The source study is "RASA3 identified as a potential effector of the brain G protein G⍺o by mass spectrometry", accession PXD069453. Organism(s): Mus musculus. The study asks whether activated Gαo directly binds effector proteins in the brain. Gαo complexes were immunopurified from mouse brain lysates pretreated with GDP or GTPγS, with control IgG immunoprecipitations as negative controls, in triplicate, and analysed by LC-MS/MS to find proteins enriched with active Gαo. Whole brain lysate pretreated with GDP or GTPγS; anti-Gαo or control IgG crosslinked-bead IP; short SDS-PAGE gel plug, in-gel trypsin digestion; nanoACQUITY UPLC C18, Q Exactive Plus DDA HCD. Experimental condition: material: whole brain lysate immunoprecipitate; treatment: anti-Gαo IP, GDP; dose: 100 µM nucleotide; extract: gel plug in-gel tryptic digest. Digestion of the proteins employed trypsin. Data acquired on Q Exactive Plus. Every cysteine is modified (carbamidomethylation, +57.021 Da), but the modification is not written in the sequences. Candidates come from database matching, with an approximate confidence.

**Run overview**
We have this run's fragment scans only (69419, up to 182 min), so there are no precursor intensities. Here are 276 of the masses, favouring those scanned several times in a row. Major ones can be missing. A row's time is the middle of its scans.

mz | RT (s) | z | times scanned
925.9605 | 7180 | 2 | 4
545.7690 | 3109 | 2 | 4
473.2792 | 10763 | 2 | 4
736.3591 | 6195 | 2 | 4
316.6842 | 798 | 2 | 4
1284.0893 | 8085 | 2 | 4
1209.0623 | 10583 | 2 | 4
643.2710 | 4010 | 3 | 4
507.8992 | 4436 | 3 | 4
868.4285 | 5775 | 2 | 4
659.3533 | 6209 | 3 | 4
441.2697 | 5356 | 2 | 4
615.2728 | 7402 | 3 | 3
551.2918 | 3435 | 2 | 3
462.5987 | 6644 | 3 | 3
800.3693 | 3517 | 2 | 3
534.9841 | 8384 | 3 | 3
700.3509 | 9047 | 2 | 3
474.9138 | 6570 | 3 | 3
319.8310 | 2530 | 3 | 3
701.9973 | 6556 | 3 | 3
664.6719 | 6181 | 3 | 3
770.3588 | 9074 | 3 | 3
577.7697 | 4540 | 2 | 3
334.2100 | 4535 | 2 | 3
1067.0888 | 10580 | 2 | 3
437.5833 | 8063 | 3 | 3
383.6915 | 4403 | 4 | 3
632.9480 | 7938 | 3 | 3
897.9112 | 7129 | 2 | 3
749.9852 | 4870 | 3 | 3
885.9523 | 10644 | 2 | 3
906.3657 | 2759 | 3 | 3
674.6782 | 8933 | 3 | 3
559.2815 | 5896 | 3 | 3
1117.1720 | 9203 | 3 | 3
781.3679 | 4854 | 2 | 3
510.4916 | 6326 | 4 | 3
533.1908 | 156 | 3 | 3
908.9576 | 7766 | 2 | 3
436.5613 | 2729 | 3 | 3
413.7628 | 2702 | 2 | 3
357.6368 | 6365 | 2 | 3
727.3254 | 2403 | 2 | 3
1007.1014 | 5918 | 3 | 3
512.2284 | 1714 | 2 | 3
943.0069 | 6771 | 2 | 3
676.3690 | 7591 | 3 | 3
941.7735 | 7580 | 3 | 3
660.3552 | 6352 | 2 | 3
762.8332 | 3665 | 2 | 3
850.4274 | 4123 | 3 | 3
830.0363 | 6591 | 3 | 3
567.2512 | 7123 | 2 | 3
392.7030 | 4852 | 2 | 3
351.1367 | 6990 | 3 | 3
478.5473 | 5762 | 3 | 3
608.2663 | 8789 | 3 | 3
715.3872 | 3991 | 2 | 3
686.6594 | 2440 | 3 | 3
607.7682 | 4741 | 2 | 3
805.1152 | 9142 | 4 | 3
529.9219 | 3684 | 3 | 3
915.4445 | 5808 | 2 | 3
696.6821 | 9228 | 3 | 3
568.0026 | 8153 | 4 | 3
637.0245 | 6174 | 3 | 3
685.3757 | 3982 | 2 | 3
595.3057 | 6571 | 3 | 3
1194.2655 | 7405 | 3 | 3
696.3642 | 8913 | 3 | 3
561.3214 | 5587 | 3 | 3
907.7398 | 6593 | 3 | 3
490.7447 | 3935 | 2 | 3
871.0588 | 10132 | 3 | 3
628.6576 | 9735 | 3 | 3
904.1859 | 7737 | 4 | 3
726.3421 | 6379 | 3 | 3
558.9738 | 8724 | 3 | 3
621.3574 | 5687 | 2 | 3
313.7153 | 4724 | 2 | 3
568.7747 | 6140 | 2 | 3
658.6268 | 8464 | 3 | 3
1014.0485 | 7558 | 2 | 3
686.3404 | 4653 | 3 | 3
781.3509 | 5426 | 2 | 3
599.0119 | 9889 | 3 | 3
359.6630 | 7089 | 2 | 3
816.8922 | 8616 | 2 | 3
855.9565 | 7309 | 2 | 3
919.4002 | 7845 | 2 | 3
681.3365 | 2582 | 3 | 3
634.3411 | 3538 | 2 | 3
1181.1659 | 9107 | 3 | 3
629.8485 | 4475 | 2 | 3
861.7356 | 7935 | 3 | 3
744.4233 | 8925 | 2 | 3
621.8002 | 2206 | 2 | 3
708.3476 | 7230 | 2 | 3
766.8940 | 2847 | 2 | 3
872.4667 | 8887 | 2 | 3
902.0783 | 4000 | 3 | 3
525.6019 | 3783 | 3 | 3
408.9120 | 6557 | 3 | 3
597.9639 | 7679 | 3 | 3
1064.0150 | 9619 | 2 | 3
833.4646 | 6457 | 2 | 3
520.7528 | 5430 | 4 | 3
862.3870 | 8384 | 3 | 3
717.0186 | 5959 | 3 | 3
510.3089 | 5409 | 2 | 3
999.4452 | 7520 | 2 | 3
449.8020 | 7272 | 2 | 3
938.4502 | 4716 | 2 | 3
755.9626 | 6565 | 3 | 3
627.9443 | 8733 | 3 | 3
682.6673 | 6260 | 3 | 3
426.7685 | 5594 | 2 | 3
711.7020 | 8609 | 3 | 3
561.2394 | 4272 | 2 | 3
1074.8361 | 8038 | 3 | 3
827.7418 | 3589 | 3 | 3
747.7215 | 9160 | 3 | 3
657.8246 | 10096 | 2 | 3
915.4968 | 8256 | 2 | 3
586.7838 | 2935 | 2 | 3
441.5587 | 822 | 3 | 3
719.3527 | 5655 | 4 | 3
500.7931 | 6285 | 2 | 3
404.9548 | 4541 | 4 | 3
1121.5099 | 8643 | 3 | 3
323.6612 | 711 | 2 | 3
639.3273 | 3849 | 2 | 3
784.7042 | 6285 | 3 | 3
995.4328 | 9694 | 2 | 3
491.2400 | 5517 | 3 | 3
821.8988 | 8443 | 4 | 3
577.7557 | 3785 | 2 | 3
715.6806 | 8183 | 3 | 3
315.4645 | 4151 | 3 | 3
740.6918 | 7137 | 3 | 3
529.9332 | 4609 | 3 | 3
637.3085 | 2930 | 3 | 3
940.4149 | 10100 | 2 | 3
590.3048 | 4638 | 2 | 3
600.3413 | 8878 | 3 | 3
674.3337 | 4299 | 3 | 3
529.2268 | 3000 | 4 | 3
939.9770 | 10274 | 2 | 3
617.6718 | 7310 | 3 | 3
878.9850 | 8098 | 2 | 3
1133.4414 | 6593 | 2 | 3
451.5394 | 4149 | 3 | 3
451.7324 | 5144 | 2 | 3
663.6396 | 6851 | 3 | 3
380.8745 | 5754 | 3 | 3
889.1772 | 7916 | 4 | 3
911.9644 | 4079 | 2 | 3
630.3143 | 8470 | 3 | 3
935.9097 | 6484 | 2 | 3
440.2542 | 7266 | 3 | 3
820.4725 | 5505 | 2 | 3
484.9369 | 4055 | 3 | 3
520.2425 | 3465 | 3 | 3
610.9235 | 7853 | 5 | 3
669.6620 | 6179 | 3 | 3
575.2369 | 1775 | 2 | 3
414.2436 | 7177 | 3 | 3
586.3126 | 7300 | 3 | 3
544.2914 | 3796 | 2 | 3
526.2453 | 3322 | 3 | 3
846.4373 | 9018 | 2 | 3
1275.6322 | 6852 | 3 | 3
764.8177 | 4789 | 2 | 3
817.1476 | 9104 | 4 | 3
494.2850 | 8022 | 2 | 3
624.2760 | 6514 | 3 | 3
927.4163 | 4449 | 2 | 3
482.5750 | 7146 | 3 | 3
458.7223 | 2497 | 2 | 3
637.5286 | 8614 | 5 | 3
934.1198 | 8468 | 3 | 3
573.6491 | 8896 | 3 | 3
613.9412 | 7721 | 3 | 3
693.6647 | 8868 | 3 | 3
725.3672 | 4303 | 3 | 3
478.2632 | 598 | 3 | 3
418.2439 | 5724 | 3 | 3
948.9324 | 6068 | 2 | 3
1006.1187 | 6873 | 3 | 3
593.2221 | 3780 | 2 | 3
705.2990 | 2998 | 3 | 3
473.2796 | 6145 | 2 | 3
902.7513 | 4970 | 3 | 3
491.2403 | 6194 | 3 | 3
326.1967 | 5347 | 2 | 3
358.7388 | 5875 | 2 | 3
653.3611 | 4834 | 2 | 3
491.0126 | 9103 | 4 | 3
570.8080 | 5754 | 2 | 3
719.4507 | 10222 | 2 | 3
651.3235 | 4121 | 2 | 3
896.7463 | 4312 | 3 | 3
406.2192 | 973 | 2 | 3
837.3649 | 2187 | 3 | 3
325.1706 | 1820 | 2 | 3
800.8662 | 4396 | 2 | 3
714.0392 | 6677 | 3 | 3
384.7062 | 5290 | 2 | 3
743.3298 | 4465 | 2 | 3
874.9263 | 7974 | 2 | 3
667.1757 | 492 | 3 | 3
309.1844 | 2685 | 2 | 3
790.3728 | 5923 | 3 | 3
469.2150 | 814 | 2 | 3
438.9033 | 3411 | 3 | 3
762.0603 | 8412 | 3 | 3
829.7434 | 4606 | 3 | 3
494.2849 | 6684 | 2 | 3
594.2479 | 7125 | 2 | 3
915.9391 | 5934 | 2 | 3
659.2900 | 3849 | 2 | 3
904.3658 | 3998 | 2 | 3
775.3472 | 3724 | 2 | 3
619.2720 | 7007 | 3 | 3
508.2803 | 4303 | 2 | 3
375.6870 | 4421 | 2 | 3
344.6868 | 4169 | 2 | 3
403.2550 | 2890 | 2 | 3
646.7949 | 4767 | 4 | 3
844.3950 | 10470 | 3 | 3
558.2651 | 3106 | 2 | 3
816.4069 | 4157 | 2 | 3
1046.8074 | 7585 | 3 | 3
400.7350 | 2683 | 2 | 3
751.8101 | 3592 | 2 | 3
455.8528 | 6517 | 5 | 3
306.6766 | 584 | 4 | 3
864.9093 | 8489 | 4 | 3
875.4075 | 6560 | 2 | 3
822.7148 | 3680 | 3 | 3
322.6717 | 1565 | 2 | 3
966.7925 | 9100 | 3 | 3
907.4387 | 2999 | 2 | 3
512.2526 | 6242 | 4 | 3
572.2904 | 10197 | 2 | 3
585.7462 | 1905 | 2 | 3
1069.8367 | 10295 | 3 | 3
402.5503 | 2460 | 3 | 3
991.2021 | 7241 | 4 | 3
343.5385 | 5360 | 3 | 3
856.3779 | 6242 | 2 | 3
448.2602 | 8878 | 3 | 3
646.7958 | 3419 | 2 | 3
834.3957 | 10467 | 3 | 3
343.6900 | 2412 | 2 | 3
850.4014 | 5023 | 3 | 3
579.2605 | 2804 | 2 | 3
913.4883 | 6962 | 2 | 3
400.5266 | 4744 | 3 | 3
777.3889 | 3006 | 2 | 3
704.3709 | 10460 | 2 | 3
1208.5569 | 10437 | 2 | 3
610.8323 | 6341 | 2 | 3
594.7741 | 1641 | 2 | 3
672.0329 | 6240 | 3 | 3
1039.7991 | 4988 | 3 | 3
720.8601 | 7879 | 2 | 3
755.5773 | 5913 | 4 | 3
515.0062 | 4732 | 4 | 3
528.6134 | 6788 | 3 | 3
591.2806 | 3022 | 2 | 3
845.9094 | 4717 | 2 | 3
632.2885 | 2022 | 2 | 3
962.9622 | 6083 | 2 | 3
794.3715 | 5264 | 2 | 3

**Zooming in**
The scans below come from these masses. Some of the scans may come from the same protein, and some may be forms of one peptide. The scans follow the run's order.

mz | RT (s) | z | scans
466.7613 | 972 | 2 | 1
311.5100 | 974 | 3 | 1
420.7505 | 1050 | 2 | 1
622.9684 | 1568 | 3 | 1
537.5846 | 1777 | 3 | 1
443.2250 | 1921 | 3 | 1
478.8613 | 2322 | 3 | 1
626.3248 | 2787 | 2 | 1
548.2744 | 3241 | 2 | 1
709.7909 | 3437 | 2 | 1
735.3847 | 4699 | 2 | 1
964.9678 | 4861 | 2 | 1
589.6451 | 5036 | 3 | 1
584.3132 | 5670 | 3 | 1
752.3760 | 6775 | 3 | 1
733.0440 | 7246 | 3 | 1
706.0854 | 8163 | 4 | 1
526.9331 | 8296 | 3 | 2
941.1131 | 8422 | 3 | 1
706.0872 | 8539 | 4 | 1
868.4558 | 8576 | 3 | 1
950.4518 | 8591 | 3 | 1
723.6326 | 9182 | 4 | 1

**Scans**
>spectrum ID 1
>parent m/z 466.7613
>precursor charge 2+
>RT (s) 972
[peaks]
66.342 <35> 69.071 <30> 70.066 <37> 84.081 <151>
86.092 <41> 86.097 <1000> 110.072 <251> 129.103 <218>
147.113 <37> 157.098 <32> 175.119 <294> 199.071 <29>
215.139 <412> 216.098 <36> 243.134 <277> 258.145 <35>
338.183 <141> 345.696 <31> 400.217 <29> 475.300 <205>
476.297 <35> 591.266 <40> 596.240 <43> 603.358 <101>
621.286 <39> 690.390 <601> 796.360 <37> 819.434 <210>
Candidates:
#1 IESQTAKR, 99%
From: Ankyrin-2 (Ank2, Q8C8R3)
Peaks accounted for:
  84.08 K-NH3 immonium
  86.10 L/I immonium
  175.12 y_1+
  215.14 a_2+
  216.10 internal SQ
  243.13 b_2+
  345.70 y_6++
  475.30 y_4+
  603.36 y_5+
  690.39 y_6+
  819.43 y_7+

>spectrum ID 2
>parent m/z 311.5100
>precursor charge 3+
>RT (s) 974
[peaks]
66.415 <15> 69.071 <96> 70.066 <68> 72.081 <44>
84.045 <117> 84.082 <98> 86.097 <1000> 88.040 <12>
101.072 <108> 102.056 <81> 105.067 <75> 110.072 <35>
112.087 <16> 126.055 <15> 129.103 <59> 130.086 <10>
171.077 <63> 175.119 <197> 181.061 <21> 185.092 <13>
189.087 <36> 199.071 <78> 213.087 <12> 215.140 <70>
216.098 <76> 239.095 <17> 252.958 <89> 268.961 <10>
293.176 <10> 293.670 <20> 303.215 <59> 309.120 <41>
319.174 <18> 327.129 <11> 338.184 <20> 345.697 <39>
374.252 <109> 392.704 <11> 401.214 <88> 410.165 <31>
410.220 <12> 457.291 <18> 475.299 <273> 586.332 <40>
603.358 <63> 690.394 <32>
Same neutral mass as scan 1, at another charge and at about the same time. The peaks in common include that scan's y_1+, y_4+, y_5+, y_6+ and y_6++.
Candidates:
#1 IESQTAKR, 99%
From: Ankyrin-2 (Ank2, Q8C8R3)
Peaks accounted for:
  84.05 E-H2O immonium
  84.08 K-NH3 immonium
  86.10 L/I immonium
  101.07 Q immonium
  102.06 E immonium
  112.09 R-NH3 immonium
  175.12 y_1+
  215.14 a_2+
  216.10 internal SQ
  293.18 y_5-H2O++
  293.67 y_5-NH3++
  303.22 y_2+
  345.70 y_6++
  374.25 y_3+
  401.21 y_7-H2O++
  410.22 y_7++
  457.29 y_4-H2O+
  475.30 y_4+
  586.33 y_5-NH3+
  603.36 y_5+
  690.39 y_6+

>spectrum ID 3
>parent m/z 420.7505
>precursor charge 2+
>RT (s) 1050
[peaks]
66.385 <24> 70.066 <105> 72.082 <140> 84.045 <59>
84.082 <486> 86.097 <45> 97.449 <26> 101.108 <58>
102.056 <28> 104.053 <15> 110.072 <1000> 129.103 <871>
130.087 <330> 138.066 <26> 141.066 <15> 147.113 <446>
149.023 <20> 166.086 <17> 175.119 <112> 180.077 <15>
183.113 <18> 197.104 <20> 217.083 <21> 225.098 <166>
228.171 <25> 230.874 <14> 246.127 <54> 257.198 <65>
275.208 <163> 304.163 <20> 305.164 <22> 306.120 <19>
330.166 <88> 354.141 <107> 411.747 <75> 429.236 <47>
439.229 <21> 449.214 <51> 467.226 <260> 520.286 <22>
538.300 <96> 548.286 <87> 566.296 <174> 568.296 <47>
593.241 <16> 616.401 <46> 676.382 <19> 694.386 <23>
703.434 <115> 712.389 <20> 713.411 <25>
Candidates:
#1 HSELVKK, 99%
From: Ankyrin-2 (Ank2, Q8C8R3)
Peaks accounted for:
  72.08 V immonium
  84.05 E-H2O immonium
  84.08 K-NH3 immonium
  86.10 L/I immonium
  101.11 K immonium
  102.06 E immonium
  110.07 H immonium
  129.10 y_1-H2O+
  130.09 y_1-NH3+
  147.11 y_1+
  197.10 a_2+
  217.08 internal SE
  225.10 b_2+
  228.17 internal VK
  257.20 y_2-H2O+
  275.21 y_2+
  330.17 internal SEL
  354.14 b_3+
  411.75 p-H2O++
  429.24 internal SELV
  439.23 a_4+
  449.21 b_4-H2O+
  467.23 b_4+
  538.30 a_5+
  548.29 b_5-H2O+
  566.30 b_5+
  616.40 y_5+
  676.38 b_6-H2O+
  694.39 b_6+
  703.43 y_6+

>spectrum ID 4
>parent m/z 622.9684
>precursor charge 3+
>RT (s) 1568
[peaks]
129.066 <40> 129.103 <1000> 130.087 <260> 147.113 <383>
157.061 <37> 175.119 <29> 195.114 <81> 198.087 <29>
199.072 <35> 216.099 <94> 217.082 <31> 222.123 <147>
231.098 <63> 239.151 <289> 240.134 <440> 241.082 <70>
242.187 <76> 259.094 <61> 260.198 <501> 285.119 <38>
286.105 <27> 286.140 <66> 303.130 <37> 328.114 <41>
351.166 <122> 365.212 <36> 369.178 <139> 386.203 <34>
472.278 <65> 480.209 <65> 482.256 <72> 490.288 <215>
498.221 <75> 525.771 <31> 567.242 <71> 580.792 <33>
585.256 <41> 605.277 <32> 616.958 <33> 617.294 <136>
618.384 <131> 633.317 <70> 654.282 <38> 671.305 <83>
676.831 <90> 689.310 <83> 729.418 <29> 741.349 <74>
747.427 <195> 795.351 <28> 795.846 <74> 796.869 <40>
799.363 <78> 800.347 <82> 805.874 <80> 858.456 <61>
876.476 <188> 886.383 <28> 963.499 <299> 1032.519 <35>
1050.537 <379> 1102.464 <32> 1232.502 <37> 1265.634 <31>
Candidates:
#1 QKEESSQSSEEKTELK, 99%
From: Ankyrin-2 (Ank2, Q8C8R3)
Peaks accounted for:
  129.10 y_1-H2O+
  130.09 y_1-NH3+
  147.11 y_1+
  198.09 internal SQ-H2O
  199.07 internal ES-H2O
  216.10 internal SQ
  217.08 internal ES
  231.10 internal TE
  239.15 b_2-H2O+
  240.13 b_2-NH3+
  241.08 internal EE-H2O
  242.19 y_2-H2O+
  259.09 internal EE
  260.20 y_2+
  285.12 internal SSQ-H2O
  303.13 internal SSQ
  365.21 y_6-H2O++
  369.18 b_3-NH3+
  386.20 b_3+
  472.28 y_4-H2O+
  482.26 y_8++
  490.29 y_4+
  498.22 b_4-NH3+
  525.77 y_9++
  580.79 y_10-H2O++
  585.26 b_5-NH3+
  616.96 p-H2O+++
  617.29 p-NH3+++
  618.38 y_5+
  633.32 y_11++
  671.31 b_6-H2O+
  676.83 y_12++
  689.31 b_6+
  729.42 y_6-H2O+
  741.35 y_13++
  747.43 y_6+
  795.35 b_14-H2O++
  795.85 b_14-NH3++
  796.87 y_14-H2O++
  799.36 b_7-H2O+
  800.35 b_7-NH3+
  805.87 y_14++
  858.46 y_7-H2O+
  876.48 y_7+
  886.38 b_8-H2O+
  963.50 y_8+
  1032.52 y_9-H2O+
  1050.54 y_9+
  1102.46 b_10-H2O+
  1232.50 b_11-NH3+
  1265.63 y_11+

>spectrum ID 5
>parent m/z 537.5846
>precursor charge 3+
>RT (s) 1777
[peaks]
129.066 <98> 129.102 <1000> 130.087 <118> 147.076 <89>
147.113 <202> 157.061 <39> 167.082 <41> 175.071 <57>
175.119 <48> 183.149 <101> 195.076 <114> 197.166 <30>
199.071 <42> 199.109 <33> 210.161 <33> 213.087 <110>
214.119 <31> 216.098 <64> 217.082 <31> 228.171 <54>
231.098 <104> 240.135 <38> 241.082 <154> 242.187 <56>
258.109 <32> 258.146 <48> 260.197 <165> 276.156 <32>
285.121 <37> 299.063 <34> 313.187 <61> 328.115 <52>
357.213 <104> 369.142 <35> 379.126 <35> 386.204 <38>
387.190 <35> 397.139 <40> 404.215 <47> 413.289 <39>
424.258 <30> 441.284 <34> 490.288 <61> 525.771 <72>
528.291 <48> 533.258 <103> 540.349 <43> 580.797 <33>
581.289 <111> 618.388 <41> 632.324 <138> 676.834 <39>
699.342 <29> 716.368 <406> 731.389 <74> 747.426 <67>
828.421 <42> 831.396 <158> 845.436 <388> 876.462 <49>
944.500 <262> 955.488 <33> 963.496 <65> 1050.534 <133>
Compared with scan 4, this peptide measures about 256.15 Da lighter. Recurring here: that scan's y_4+, y_5+, y_6+, y_7+, y_8+, y_9+, y_9++ and y_12++.
Candidates:
#1 EESSQSSEEKTELK, 99%
From: Ankyrin-2 (Ank2, Q8C8R3)
Peaks accounted for:
  129.10 y_1-H2O+
  130.09 y_1-NH3+
  147.11 y_1+
  231.10 a_2+
  241.08 b_2-H2O+
  242.19 y_2-H2O+
  260.20 y_2+
  328.12 b_3-H2O+
  387.19 internal EEK
  490.29 y_4+
  525.77 y_9++
  580.80 y_10-H2O++
  581.29 y_10-NH3++
  618.39 y_5+
  676.83 y_12++
  747.43 y_6+
  876.46 y_7+
  963.50 y_8+
  1050.53 y_9+

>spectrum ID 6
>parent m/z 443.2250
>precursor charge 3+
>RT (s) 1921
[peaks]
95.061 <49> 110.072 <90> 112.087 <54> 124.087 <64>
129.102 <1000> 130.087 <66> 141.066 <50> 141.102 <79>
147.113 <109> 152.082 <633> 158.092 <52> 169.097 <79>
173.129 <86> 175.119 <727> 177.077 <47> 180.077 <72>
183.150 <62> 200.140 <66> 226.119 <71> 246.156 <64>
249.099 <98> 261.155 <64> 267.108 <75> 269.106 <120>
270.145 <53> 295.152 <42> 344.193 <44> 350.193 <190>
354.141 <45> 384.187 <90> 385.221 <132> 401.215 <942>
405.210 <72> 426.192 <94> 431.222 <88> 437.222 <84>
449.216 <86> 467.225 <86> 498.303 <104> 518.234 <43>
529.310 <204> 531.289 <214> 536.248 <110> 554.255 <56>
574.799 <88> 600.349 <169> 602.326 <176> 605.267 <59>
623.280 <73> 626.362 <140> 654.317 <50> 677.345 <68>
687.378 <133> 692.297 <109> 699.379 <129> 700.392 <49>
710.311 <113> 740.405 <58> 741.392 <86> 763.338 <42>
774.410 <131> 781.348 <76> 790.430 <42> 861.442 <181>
Candidates:
#1 [Acetyl]-HSSLSSSAKPER, 85%
From: Ankyrin-2 (Ank2, Q8C8R3)
Peaks accounted for:
  110.07 H immonium
  112.09 R-NH3 immonium
  152.08 a_1+
  158.09 y_1-NH3+
  175.12 y_1+
  180.08 b_1+
  200.14 internal AK
  249.10 b_2-H2O+
  267.11 b_2+
  344.19 y_6++
  354.14 b_3+
  384.19 y_3-NH3+
  401.22 y_3+
  431.22 y_8++
  437.22 p-H2O+++
  449.22 b_4-H2O+
  467.23 b_4+
  529.31 y_4+
  536.25 b_5-H2O+
  554.26 b_5+
  574.80 y_11++
  600.35 y_5+
  623.28 b_6-H2O+
  687.38 y_6+
  710.31 b_7-H2O+
  774.41 y_7+
  781.35 b_8-H2O+
  861.44 y_8+

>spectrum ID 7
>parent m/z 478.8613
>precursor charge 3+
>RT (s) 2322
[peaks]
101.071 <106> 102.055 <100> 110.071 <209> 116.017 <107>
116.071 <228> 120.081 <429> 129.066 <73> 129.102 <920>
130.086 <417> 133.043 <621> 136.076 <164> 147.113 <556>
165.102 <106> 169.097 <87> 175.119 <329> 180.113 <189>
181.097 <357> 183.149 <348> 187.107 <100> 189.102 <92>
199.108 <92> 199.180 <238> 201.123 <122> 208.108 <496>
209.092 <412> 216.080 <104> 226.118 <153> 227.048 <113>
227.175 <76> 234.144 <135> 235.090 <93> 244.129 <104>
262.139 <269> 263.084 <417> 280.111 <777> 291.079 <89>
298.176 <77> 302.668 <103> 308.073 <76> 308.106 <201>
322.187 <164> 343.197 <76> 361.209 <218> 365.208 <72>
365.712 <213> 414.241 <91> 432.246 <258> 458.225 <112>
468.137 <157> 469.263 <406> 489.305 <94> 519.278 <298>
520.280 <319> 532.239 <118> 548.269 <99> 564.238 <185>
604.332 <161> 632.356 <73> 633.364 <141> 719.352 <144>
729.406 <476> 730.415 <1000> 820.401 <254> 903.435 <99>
Candidates:
#1 CFCM[Oxidation]TDDKVDK, 99%
From: Ankyrin-2 (Ank2, Q8C8R3)
Peaks accounted for:
  120.08 F immonium
  129.10 y_1-H2O+
  130.09 y_1-NH3+
  133.04 a_1+
  147.11 y_1+
  244.13 y_2-H2O+
  262.14 y_2+
  280.11 a_2+
  302.67 y_5++
  308.11 b_2+
  343.20 y_3-H2O+
  361.21 y_3+
  458.23 internal DDKV
  468.14 b_3+
  489.31 y_4+
  532.24 y_9-CH4SO++
  564.24 y_9++
  604.33 y_5+
  719.35 y_6+
  820.40 y_7+
  903.44 y_8-CH4SO+

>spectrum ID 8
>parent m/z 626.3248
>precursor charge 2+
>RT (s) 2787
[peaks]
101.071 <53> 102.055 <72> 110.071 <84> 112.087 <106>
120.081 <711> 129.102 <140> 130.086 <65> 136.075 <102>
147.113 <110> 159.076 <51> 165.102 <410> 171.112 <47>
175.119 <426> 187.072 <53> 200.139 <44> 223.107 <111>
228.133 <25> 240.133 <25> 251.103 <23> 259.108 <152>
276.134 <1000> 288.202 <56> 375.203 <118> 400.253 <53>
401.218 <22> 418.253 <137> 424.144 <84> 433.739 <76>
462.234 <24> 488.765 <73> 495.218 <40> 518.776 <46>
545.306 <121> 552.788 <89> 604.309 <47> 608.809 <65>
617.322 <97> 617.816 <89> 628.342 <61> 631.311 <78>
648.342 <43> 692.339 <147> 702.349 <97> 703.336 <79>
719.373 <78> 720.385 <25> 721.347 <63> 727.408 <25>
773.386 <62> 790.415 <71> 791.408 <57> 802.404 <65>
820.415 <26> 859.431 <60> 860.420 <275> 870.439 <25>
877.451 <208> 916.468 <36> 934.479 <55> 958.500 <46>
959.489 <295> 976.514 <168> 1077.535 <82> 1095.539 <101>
Candidates:
#1 FQVSAATESRR, 99%
From: Ankyrin-2 (Ank2, Q8C8R3)
Peaks accounted for:
  101.07 Q immonium
  102.06 E immonium
  112.09 R-NH3 immonium
  120.08 F immonium
  159.08 internal SA
  175.12 y_1+
  200.14 internal QV-CO
  228.13 internal QV
  259.11 b_2-NH3+
  276.13 b_2+
  375.20 b_3+
  418.25 y_3+
  462.23 b_4+
  488.77 y_9++
  552.79 y_10++
  604.31 b_6+
  617.32 p-H2O++
  617.82 p-NH3++
  631.31 y_5-NH3+
  648.34 y_5+
  702.35 y_6-NH3+
  719.37 y_6+
  773.39 y_7-NH3+
  790.42 y_7+
  859.43 y_8-H2O+
  860.42 y_8-NH3+
  877.45 y_8+
  958.50 y_9-H2O+
  959.49 y_9-NH3+
  976.51 y_9+
  1077.54 b_10+

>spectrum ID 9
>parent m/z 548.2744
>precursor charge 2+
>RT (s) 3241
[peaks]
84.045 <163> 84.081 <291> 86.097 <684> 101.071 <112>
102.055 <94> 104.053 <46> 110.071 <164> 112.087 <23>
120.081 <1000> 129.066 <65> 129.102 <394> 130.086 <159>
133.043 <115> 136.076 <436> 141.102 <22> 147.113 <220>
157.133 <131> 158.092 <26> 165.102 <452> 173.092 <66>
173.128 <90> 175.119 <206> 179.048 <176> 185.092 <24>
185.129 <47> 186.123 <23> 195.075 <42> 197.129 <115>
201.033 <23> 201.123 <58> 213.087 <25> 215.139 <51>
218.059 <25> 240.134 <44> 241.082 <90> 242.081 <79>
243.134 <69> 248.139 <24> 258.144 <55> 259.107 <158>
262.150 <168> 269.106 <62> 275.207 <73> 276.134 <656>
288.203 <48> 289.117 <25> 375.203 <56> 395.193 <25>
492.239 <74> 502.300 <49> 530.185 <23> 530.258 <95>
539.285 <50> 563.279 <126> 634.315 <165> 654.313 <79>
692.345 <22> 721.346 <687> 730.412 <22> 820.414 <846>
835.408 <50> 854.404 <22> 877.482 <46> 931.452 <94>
Against scan 8, this peptide measures about 156.10 Da lighter. The peaks in common include scan 8's b_2+, b_3+ and y_1+. Shifted by that mass: scan 8's y_3+ to 262.15 (y_2+ here), y_5+ to 492.24 (y_4+ here), y_6+ to 563.28 (y_5+ here), y_7+ to 634.32 (y_6+ here), y_8+ to 721.35 (y_7+ here).
Candidates:
#1 FQVSAATESR, 99%
From: Ankyrin-2 (Ank2, Q8C8R3)
Peaks accounted for:
  84.05 E-H2O immonium
  101.07 Q immonium
  102.06 E immonium
  112.09 R-NH3 immonium
  120.08 F immonium
  158.09 y_1-NH3+
  173.09 internal AT
  175.12 y_1+
  240.13 internal VSA-H2O
  248.14 a_2+
  258.14 internal VSA
  259.11 b_2-NH3+
  262.15 y_2+
  276.13 b_2+
  375.20 b_3+
  492.24 y_4+
  563.28 y_5+
  634.32 y_6+
  721.35 y_7+
  820.41 y_8+
  931.45 y_9-NH3+

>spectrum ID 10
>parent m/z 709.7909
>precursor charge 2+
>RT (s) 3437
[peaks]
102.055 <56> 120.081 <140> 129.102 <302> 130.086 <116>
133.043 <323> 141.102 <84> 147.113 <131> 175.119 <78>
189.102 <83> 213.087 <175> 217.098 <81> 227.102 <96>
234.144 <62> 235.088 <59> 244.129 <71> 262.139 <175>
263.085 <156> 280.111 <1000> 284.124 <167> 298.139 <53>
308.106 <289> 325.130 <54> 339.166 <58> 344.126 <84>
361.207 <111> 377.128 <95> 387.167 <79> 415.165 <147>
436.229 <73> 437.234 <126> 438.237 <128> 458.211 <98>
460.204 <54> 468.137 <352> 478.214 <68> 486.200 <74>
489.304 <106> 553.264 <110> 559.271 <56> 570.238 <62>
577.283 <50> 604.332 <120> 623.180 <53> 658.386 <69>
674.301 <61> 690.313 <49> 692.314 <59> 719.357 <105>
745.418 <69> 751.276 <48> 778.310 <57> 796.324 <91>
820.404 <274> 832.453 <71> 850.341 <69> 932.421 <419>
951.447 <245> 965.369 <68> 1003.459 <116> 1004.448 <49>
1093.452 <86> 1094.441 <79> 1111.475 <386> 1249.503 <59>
Relative to scan 7, this peptide measures about 15.99 Da lighter. The peaks in common include that scan's b_3+, y_1+, y_2+, y_3+, y_4+, y_5+, y_6+ and y_7+.
Candidates:
#1 CFCMTDDKVDK, 99%
From: Ankyrin-2 (Ank2, Q8C8R3)
Peaks accounted for:
  120.08 F immonium
  129.10 y_1-H2O+
  130.09 y_1-NH3+
  133.04 a_1+
  147.11 y_1+
  244.13 y_2-H2O+
  262.14 y_2+
  280.11 a_2+
  308.11 b_2+
  361.21 y_3+
  460.20 internal TDDK
  468.14 b_3+
  489.30 y_4+
  604.33 y_5+
  719.36 y_6+
  820.40 y_7+
  951.45 y_8+
  1094.44 y_9-NH3+
  1111.48 y_9+

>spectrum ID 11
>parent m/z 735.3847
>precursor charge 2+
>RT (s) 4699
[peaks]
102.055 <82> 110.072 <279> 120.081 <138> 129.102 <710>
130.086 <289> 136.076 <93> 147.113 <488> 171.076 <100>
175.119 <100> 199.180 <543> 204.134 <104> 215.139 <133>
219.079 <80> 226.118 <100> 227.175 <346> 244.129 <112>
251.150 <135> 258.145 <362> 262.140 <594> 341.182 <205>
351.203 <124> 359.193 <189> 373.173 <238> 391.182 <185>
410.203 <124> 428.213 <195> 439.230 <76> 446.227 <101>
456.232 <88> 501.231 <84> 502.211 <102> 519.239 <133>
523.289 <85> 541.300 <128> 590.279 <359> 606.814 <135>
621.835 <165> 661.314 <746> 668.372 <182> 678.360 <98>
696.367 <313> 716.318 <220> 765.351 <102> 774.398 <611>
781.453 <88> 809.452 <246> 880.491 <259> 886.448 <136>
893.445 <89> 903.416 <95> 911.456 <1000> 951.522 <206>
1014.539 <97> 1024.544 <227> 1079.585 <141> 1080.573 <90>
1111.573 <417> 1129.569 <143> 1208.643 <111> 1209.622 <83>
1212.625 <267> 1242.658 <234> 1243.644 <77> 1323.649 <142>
Candidates:
#1 SGLTSLHLAAQEDK, 99%
From: Ankyrin-2 (Ank2, Q8C8R3)
Peaks accounted for:
  102.06 E immonium
  110.07 H immonium
  129.10 y_1-H2O+
  130.09 y_1-NH3+
  147.11 y_1+
  215.14 internal LT
  244.13 y_2-H2O+
  251.15 internal LH
  258.15 b_3+
  262.14 y_2+
  341.18 b_4-H2O+
  359.19 b_4+
  373.17 y_3-H2O+
  391.18 y_3+
  428.21 b_5-H2O+
  439.23 internal TSLH
  446.23 b_5+
  456.23 y_8++
  501.23 y_4-H2O+
  502.21 y_4-NH3+
  519.24 y_4+
  541.30 b_6-H2O+
  590.28 y_5+
  606.81 y_11++
  661.31 y_6+
  668.37 a_7+
  678.36 b_7-H2O+
  696.37 b_7+
  774.40 y_7+
  781.45 a_8+
  809.45 b_8+
  880.49 b_9+
  893.45 y_8-H2O+
  911.46 y_8+
  951.52 b_10+
  1024.54 y_9+
  1079.59 b_11+
  1111.57 y_10+
  1212.63 y_11+
  1323.65 b_13+

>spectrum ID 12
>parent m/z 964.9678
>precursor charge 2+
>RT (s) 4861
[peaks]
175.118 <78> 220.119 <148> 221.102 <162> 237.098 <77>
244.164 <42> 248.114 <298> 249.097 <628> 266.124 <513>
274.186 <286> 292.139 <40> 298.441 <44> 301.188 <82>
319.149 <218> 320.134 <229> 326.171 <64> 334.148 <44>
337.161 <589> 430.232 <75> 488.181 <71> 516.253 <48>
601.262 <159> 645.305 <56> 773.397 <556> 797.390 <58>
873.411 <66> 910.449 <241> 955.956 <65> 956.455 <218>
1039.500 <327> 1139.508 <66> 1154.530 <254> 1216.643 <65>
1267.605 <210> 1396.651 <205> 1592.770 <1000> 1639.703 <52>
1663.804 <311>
Candidates:
#1 QHAPVEIDEHPCIEVR, 99%
From: Ankyrin-2 (Ank2, Q8C8R3)
Peaks accounted for:
  175.12 y_1+
  248.11 b_2-H2O+
  249.10 b_2-NH3+
  266.12 b_2+
  274.19 y_2+
  319.15 b_3-H2O+
  320.13 b_3-NH3+
  326.17 internal PVE
  337.16 b_3+
  516.25 b_5-NH3+
  645.31 b_6-NH3+
  773.40 y_6+
  873.41 b_8-NH3+
  910.45 y_7+
  955.96 p-H2O++
  956.46 p-NH3++
  1039.50 y_8+
  1139.51 b_10-NH3+
  1154.53 y_9+
  1267.61 y_10+
  1396.65 y_11+
  1592.77 y_13+
  1663.80 y_14+

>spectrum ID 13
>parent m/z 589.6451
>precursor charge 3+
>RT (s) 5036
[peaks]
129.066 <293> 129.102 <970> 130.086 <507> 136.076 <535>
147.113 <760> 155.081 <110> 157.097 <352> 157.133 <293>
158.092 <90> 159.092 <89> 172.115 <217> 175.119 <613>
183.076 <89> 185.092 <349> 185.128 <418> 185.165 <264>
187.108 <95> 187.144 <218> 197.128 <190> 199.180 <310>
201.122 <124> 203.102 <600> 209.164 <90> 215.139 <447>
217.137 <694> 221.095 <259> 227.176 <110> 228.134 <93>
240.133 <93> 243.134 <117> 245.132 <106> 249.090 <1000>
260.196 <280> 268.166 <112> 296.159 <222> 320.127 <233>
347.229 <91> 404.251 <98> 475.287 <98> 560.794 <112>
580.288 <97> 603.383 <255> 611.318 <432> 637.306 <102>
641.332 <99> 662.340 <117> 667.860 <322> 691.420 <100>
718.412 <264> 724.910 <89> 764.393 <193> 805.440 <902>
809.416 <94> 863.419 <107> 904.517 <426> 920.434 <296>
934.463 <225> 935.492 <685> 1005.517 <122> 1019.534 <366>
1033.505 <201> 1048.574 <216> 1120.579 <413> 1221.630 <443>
Candidates:
#1 M[Oxidation]TAILTTDVSDKAGSLK, 99%
From: Ankyrin-2 (Ank2, Q8C8R3)
Peaks accounted for:
  129.07 internal AG
  129.10 y_1-H2O+
  130.09 y_1-NH3+
  147.11 y_1+
  157.13 internal AI-CO
  185.09 b_2-CH4SO+
  185.13 internal AI
  187.11 internal VS
  187.14 internal LT-CO
  197.13 internal LT-H2O
  199.18 internal IL-CO
  201.12 internal SL
  203.10 internal TT
  215.14 internal LT
  221.10 a_2+
  227.18 internal IL
  249.09 b_2+
  260.20 y_2+
  320.13 b_3+
  347.23 y_3+
  404.25 y_4+
  475.29 y_5+
  560.79 y_11++
  603.38 y_6+
  611.32 y_12++
  667.86 y_13++
  718.41 y_7+
  805.44 y_8+
  863.42 b_8+
  1019.53 y_10+
  1120.58 y_11+
  1221.63 y_12+

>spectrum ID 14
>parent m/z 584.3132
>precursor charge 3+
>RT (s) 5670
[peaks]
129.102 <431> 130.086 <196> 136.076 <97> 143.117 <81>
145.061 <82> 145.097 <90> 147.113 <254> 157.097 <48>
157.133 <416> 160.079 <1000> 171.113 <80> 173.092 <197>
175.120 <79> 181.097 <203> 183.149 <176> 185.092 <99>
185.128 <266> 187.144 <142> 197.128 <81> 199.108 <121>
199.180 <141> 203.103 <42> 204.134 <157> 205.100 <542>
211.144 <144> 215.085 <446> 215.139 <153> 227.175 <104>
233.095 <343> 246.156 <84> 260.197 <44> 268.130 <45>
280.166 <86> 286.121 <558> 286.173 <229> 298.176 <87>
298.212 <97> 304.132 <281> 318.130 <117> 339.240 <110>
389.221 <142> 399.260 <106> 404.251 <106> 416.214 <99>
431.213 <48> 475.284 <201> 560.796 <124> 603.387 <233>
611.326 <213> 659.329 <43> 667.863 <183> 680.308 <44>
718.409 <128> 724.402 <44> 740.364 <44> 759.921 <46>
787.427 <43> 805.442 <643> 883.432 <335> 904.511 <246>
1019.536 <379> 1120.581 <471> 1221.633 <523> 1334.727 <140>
Against scan 13, the neutral mass is about 16.00 Da lighter. Shared peaks include that scan's y_7+, y_8+, y_10+, y_11+, y_11++, y_12+, y_12++ and y_13++. Moved by the same mass: scan 13's b_2+ to 233.10, b_3+ to 304.13.
Candidates:
#1 MTAILTTDVSDKAGSLK, 99%
From: Ankyrin-2 (Ank2, Q8C8R3)
Peaks accounted for:
  129.10 y_1-H2O+
  130.09 y_1-NH3+
  145.06 internal GS
  145.10 internal TA-CO
  147.11 y_1+
  157.13 internal AI-CO
  173.09 internal TA
  185.09 internal TT-H2O
  185.13 internal AI
  187.14 internal LT-CO
  197.13 internal LT-H2O
  199.18 internal IL-CO
  203.10 internal TT
  205.10 a_2+
  215.09 b_2-H2O+
  215.14 internal LT
  227.18 internal IL
  233.10 b_2+
  260.20 y_2+
  286.12 b_3-H2O+
  298.21 internal AIL
  304.13 b_3+
  318.13 internal TTD
  399.26 internal TAIL
  404.25 y_4+
  431.21 internal LTTD
  475.28 y_5+
  560.80 y_11++
  603.39 y_6+
  611.33 y_12++
  667.86 y_13++
  718.41 y_7+
  724.40 y_14++
  759.92 y_15++
  787.43 y_8-H2O+
  805.44 y_8+
  904.51 y_9+
  1019.54 y_10+
  1120.58 y_11+
  1221.63 y_12+
  1334.73 y_13+

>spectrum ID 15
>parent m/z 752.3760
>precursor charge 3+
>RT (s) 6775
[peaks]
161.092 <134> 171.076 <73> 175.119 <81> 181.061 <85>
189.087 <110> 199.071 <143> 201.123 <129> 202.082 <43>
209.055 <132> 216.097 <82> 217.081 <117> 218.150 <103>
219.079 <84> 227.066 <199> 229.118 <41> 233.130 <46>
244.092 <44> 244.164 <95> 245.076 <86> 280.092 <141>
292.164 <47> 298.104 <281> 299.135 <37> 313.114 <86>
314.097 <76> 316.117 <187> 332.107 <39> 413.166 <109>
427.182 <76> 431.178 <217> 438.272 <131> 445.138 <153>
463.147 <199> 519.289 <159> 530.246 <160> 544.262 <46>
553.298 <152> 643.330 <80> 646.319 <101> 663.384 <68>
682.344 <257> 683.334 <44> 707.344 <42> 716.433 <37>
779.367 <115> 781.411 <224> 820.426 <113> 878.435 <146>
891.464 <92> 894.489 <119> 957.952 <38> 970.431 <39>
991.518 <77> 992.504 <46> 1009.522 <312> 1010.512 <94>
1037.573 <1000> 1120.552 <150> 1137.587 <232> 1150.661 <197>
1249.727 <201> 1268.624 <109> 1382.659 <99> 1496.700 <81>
Candidates:
#1 [Acetyl]-DSAM[Oxidation]IDDTVVIPSHQVSALAK, 40%
From: Ankyrin-2 (Ank2, Q8C8R3), if the peptide is right
Peaks accounted for:
  201.12 y_2-NH3+
  217.08 a_2+
  218.15 y_2+
  227.07 b_2-H2O+
  245.08 b_2+
  298.10 b_3-H2O+
  314.10 internal DDT-H2O
  316.12 b_3+
  332.11 internal DDT
  431.18 internal DDTV
  445.14 b_4-H2O+
  463.15 b_4+
  519.29 y_10++
  716.43 y_7+
  1037.57 y_10+
  1150.66 y_11+
  1249.73 y_12+

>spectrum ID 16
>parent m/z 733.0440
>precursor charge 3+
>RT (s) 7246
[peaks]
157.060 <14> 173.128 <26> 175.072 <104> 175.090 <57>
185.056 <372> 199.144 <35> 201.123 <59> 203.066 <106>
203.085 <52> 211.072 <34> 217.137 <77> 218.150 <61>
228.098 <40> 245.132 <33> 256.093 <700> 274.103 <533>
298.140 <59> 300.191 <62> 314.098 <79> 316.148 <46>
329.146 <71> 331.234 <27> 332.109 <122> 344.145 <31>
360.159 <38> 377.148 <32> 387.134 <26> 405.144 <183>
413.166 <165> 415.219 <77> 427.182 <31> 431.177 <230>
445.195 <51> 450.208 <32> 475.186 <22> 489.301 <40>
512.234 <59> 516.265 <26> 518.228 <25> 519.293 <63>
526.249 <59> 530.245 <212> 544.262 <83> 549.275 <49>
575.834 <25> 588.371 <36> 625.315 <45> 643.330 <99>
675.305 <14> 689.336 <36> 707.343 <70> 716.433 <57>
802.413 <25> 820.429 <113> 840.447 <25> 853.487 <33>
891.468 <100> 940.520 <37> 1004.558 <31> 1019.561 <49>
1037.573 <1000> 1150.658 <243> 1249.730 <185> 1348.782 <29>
Candidates:
#1 DSAMIDDTVVIPSHQVSALAK, 99%
From: Ankyrin-2 (Ank2, Q8C8R3)
Peaks accounted for:
  175.07 a_2+
  175.09 internal AM-CO
  185.06 b_2-H2O+
  199.14 internal VV
  201.12 y_2-NH3+
  203.07 b_2+
  203.09 internal AM
  217.14 internal MI-CO
  218.15 y_2+
  245.13 internal MI
  256.09 b_3-H2O+
  274.10 b_3+
  298.14 internal DTV-H2O
  300.19 internal TVV
  314.10 internal DDT-H2O
  316.15 internal DTV
  331.23 y_3+
  332.11 internal DDT
  344.15 internal IDD
  360.16 internal MID
  377.15 a_4+
  387.13 b_4-H2O+
  405.14 b_4+
  415.22 internal DTVV
  431.18 internal DDTV
  445.20 internal IDDT
  450.21 internal PSHQ
  475.19 internal MIDD
  489.30 y_5+
  518.23 b_5+
  519.29 y_10++
  549.28 internal PSHQV
  575.83 y_11++
  588.37 y_6+
  716.43 y_7+
  840.45 y_16++
  853.49 y_8+
  940.52 y_9+
  1019.56 y_10-H2O+
  1037.57 y_10+
  1150.66 y_11+
  1249.73 y_12+
  1348.78 y_13+

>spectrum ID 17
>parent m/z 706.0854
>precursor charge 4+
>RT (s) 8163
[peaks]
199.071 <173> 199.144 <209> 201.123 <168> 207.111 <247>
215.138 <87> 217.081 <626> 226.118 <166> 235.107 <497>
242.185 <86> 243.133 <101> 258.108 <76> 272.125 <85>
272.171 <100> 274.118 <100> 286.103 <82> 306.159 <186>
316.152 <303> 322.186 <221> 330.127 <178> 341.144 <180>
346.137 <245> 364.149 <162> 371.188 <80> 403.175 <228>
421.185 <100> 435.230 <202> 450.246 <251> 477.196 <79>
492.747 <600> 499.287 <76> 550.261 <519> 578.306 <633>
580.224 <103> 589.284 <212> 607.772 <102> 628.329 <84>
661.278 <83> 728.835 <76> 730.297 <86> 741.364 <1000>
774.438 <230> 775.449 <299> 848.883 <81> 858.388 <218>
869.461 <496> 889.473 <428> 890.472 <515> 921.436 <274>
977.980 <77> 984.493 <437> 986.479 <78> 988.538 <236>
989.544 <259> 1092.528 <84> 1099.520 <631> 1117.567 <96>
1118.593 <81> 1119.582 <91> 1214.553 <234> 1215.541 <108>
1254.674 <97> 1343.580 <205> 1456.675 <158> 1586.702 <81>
Candidates:
#1 TSTDFSEVIKQELEDN[Deamidated]DKYQQFR, 99%
From: Ankyrin-2 (Ank2, Q8C8R3)
Peaks accounted for:
  199.07 internal TD-H2O
  207.11 internal FS-CO
  215.14 internal EL-CO
  217.08 internal TD
  235.11 internal FS
  242.19 internal IK
  243.13 internal EL
  258.11 internal QE
  272.13 b_3-H2O+
  316.15 internal SEV
  322.19 y_2+
  346.14 internal TDF-H2O
  364.15 internal TDF
  371.19 y_5++
  435.23 y_6++
  450.25 y_3+
  492.75 y_7++
  499.29 internal IKQE
  550.26 y_8++
  578.31 y_4+
  607.77 y_9++
  728.84 y_11++
  741.36 y_5+
  848.88 y_13-NH3++
  869.46 y_6+
  921.44 y_14++
  977.98 y_15++
  984.49 y_7+
  1099.52 y_8+
  1214.55 y_9+
  1343.58 y_10+
  1456.68 y_11+

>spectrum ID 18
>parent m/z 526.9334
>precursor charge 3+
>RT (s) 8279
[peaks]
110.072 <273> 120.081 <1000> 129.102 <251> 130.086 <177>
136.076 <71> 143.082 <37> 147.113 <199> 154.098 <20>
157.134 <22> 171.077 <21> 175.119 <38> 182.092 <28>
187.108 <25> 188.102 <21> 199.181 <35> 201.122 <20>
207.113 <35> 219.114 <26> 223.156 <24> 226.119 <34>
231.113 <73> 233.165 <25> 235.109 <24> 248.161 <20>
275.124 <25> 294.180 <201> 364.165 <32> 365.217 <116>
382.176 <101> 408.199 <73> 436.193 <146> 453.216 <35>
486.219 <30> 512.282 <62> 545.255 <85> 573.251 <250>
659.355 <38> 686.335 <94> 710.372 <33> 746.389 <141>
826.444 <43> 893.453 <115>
Candidates:
#1 [Delta:H(2)C(2)]-SGQHHIFSFFAFK, 90%
From: Ankyrin-2 (Ank2, Q8C8R3)
Peaks accounted for:
  110.07 H immonium
  120.08 F immonium
  129.10 y_1-H2O+
  130.09 y_1-NH3+
  143.08 a_2+
  147.11 y_1+
  171.08 b_2+
  207.11 internal FS-CO
  219.11 internal FA
  235.11 internal FS
  275.12 internal HH
  294.18 y_2+
  364.17 internal FSF-H2O
  365.22 y_3+
  382.18 internal FSF
  408.20 b_7-H2O++
  436.19 b_4+
  453.22 internal SFFA
  512.28 y_4+
  545.26 a_5+
  573.25 b_5+
  659.36 y_5+
  686.34 b_6+
  746.39 y_6+
  893.45 y_7+

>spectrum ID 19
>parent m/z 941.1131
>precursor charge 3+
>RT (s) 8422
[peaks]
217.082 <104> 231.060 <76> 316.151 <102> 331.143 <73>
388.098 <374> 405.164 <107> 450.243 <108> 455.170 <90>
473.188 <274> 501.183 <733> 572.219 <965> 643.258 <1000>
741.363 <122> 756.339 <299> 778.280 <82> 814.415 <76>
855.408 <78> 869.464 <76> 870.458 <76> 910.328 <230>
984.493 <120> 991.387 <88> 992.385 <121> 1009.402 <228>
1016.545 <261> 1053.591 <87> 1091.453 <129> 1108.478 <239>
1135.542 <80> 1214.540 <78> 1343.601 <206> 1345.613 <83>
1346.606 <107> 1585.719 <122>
Same neutral mass as scan 17, in a different charge state, but 4 min later. The peaks in common include that scan's y_3+, y_5+, y_6+, y_7+, y_9+ and y_10+.
Candidates:
#1 TSTDFSEVIKQELEDN[Deamidated]DKYQQFR, 90%
From: Ankyrin-2 (Ank2, Q8C8R3)
Peaks accounted for:
  405.16 b_4+
  450.24 y_3+
  741.36 y_5+
  869.46 y_6+
  984.49 y_7+
  1135.54 y_18++
  1214.54 y_9+
  1343.60 y_10+
  1585.72 y_12+

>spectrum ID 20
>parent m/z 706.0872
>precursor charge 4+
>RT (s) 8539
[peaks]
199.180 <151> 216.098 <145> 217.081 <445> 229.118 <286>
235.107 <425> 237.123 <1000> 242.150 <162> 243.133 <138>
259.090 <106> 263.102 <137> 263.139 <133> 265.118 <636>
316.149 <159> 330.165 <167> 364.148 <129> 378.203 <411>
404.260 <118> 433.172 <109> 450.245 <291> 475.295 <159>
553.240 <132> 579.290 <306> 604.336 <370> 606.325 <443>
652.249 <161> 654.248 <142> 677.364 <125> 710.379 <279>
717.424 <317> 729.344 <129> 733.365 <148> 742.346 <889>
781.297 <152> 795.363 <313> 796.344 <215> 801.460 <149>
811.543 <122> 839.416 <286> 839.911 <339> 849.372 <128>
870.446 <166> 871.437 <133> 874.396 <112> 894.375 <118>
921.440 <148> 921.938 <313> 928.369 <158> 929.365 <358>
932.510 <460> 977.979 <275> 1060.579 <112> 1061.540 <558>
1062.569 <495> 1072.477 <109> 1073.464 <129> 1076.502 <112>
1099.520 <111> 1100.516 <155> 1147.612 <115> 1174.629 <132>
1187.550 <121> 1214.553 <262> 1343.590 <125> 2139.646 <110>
Same neutral mass as scan 19, in a different charge state, but 2 min later. A modification may sit on another residue here, which would move the fragments between the two sites. Shared peaks include that scan's y_3+, y_9+ and y_10+.
Candidates:
#1 TSTDFSEVIKQELEDNDKYQ[Deamidated]QFR, 85%
From: Ankyrin-2 (Ank2, Q8C8R3)
Peaks accounted for:
  450.25 y_3+
  579.29 y_4+
  742.35 y_5+
  849.37 b_8-H2O+
  870.45 y_6+
  921.44 y_14++
  921.94 y_14++ isotope
  977.98 y_15++
  1099.52 y_8+
  1214.55 y_9+
  1343.59 y_10+

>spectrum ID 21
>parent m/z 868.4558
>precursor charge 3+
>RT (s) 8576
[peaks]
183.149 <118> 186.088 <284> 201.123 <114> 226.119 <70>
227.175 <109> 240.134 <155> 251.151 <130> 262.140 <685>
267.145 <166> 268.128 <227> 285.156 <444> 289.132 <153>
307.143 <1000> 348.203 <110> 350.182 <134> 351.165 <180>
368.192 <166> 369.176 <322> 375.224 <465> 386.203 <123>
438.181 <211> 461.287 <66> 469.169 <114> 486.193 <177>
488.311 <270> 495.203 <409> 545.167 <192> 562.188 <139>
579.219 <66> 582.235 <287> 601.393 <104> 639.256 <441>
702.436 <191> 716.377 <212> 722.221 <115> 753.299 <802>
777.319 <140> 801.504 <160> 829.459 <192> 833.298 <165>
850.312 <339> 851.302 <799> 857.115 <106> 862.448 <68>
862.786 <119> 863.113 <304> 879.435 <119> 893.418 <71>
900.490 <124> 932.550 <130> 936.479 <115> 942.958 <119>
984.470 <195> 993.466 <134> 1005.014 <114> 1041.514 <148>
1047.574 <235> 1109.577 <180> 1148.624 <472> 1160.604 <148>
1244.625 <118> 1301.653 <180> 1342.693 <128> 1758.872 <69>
Candidates:
#1 QGVTPLHLASQEGHTDMVTLLLDK, 99%
From: Ankyrin-2 (Ank2, Q8C8R3)
Peaks accounted for:
  186.09 b_2+
  201.12 internal VT
  227.18 internal LL
  251.15 internal LH
  262.14 y_2+
  267.15 b_3-H2O+
  268.13 b_3-NH3+
  285.16 b_3+
  348.20 internal PLH
  368.19 b_4-H2O+
  369.18 b_4-NH3+
  375.22 y_3+
  386.20 b_4+
  461.29 internal PLHL
  488.31 y_4+
  601.39 y_5+
  702.44 y_6+
  716.38 b_7-NH3+
  801.50 y_7+
  829.46 b_8-NH3+
  862.45 p-H2O+++
  862.79 p-NH3+++
  863.11 p-NH3+++ isotope
  879.44 y_16++
  893.42 b_17-NH3++
  900.49 b_9-NH3+
  932.55 y_8+
  942.96 b_18-NH3++
  993.47 b_19-NH3++
  1047.57 y_9+
  1109.58 y_20++
  1148.62 y_10+
  1244.63 b_12-NH3+
  1301.65 b_13-NH3+
  1342.69 y_12+

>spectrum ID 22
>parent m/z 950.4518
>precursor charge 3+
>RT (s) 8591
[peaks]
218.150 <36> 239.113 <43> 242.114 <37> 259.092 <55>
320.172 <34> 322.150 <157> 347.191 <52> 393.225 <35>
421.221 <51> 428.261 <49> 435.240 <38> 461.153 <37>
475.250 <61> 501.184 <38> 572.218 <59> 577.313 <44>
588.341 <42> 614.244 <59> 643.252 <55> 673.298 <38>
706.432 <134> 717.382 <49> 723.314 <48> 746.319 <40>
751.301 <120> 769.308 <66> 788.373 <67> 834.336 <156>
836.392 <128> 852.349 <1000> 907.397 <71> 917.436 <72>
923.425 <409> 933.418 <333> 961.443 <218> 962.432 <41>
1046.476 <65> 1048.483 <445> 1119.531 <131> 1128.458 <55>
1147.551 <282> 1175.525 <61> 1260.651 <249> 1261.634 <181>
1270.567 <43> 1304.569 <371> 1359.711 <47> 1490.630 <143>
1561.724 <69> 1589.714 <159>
Candidates:
#1 SSQSERELEEEWVIVSDEEIQEAK, 99%
From: Ankyrin-2 (Ank2, Q8C8R3)
Peaks accounted for:
  218.15 y_2+
  347.19 y_3+
  461.15 internal SDEE
  475.25 y_4+
  588.34 y_5+
  717.38 y_6+
  917.44 b_8+
  961.44 y_8+
  1046.48 b_9+
  1048.48 y_9+
  1147.55 y_10+
  1175.53 b_10+
  1260.65 y_11+
  1304.57 b_11+
  1359.71 y_12+
  1490.63 b_12+
  1561.72 a_13+
  1589.71 b_13+

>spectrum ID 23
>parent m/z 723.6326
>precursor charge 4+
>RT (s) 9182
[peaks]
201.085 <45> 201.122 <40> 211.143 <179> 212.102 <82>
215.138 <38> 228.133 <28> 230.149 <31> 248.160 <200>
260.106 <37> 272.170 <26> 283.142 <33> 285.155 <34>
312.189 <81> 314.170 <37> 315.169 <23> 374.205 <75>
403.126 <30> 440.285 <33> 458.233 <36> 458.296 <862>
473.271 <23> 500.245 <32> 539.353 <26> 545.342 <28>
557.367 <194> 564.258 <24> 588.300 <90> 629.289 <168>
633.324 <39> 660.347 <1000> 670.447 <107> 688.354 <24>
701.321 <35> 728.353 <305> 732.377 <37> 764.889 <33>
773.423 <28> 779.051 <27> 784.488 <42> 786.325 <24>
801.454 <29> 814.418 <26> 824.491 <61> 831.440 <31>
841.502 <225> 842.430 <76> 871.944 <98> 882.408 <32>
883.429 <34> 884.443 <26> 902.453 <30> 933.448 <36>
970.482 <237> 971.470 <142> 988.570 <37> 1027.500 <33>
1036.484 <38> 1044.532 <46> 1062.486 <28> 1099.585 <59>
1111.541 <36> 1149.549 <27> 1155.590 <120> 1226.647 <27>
Candidates: unidentified

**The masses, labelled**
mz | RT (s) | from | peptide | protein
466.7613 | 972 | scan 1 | IESQTAKR | Ank2
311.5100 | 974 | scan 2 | IESQTAKR | Ank2
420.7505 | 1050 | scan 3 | HSELVKK | Ank2
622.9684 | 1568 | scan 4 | QKEESSQSSEEKTELK | Ank2
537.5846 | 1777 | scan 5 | EESSQSSEEKTELK | Ank2
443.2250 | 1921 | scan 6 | [Acetyl]-HSSLSSSAKPER | Ank2
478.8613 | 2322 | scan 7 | CFCM[Oxidation]TDDKVDK | Ank2
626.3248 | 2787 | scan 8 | FQVSAATESRR | Ank2
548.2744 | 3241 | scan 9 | FQVSAATESR | Ank2
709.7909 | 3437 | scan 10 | CFCMTDDKVDK | Ank2
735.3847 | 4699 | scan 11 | SGLTSLHLAAQEDK | Ank2
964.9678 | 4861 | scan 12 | QHAPVEIDEHPCIEVR | Ank2
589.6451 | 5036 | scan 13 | M[Oxidation]TAILTTDVSDKAGSLK | Ank2
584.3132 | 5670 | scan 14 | MTAILTTDVSDKAGSLK | Ank2
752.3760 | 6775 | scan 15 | [Acetyl]-DSAM[Oxidation]IDDTVVIPSHQVSALAK (only a guess) | Ank2, if the peptide is right
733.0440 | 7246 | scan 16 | DSAMIDDTVVIPSHQVSALAK | Ank2
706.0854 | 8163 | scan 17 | TSTDFSEVIKQELEDN[Deamidated]DKYQQFR | Ank2
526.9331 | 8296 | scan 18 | [Delta:H(2)C(2)]-SGQHHIFSFFAFK | Ank2
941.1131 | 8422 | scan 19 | TSTDFSEVIKQELEDN[Deamidated]DKYQQFR | Ank2
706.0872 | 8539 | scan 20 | TSTDFSEVIKQELEDNDKYQ[Deamidated]QFR | Ank2
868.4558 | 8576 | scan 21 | QGVTPLHLASQEGHTDMVTLLLDK | Ank2
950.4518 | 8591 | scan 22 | SSQSERELEEEWVIVSDEEIQEAK | Ank2
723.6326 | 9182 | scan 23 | unlabelled | -

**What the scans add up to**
- Scans 1, 2, 3, 4, 5, 6, 7, 8, 9, 10, 11, 12, 13, 14, 16, 17, 18, 19, 20, 21 and 22: 16 peptides of Ankyrin-2 (Ank2, Q8C8R3). These scans cover residues 661-684, 694-707, 918-938, 1169-1175, 1313-1323, 1362-1374, 1484-1500, 1547-1586, 1681-1696, 1791-1802, 2010-2017, 2021-2031 and 2095-2117 of its 3898 residues. Scan 15 may belong here too.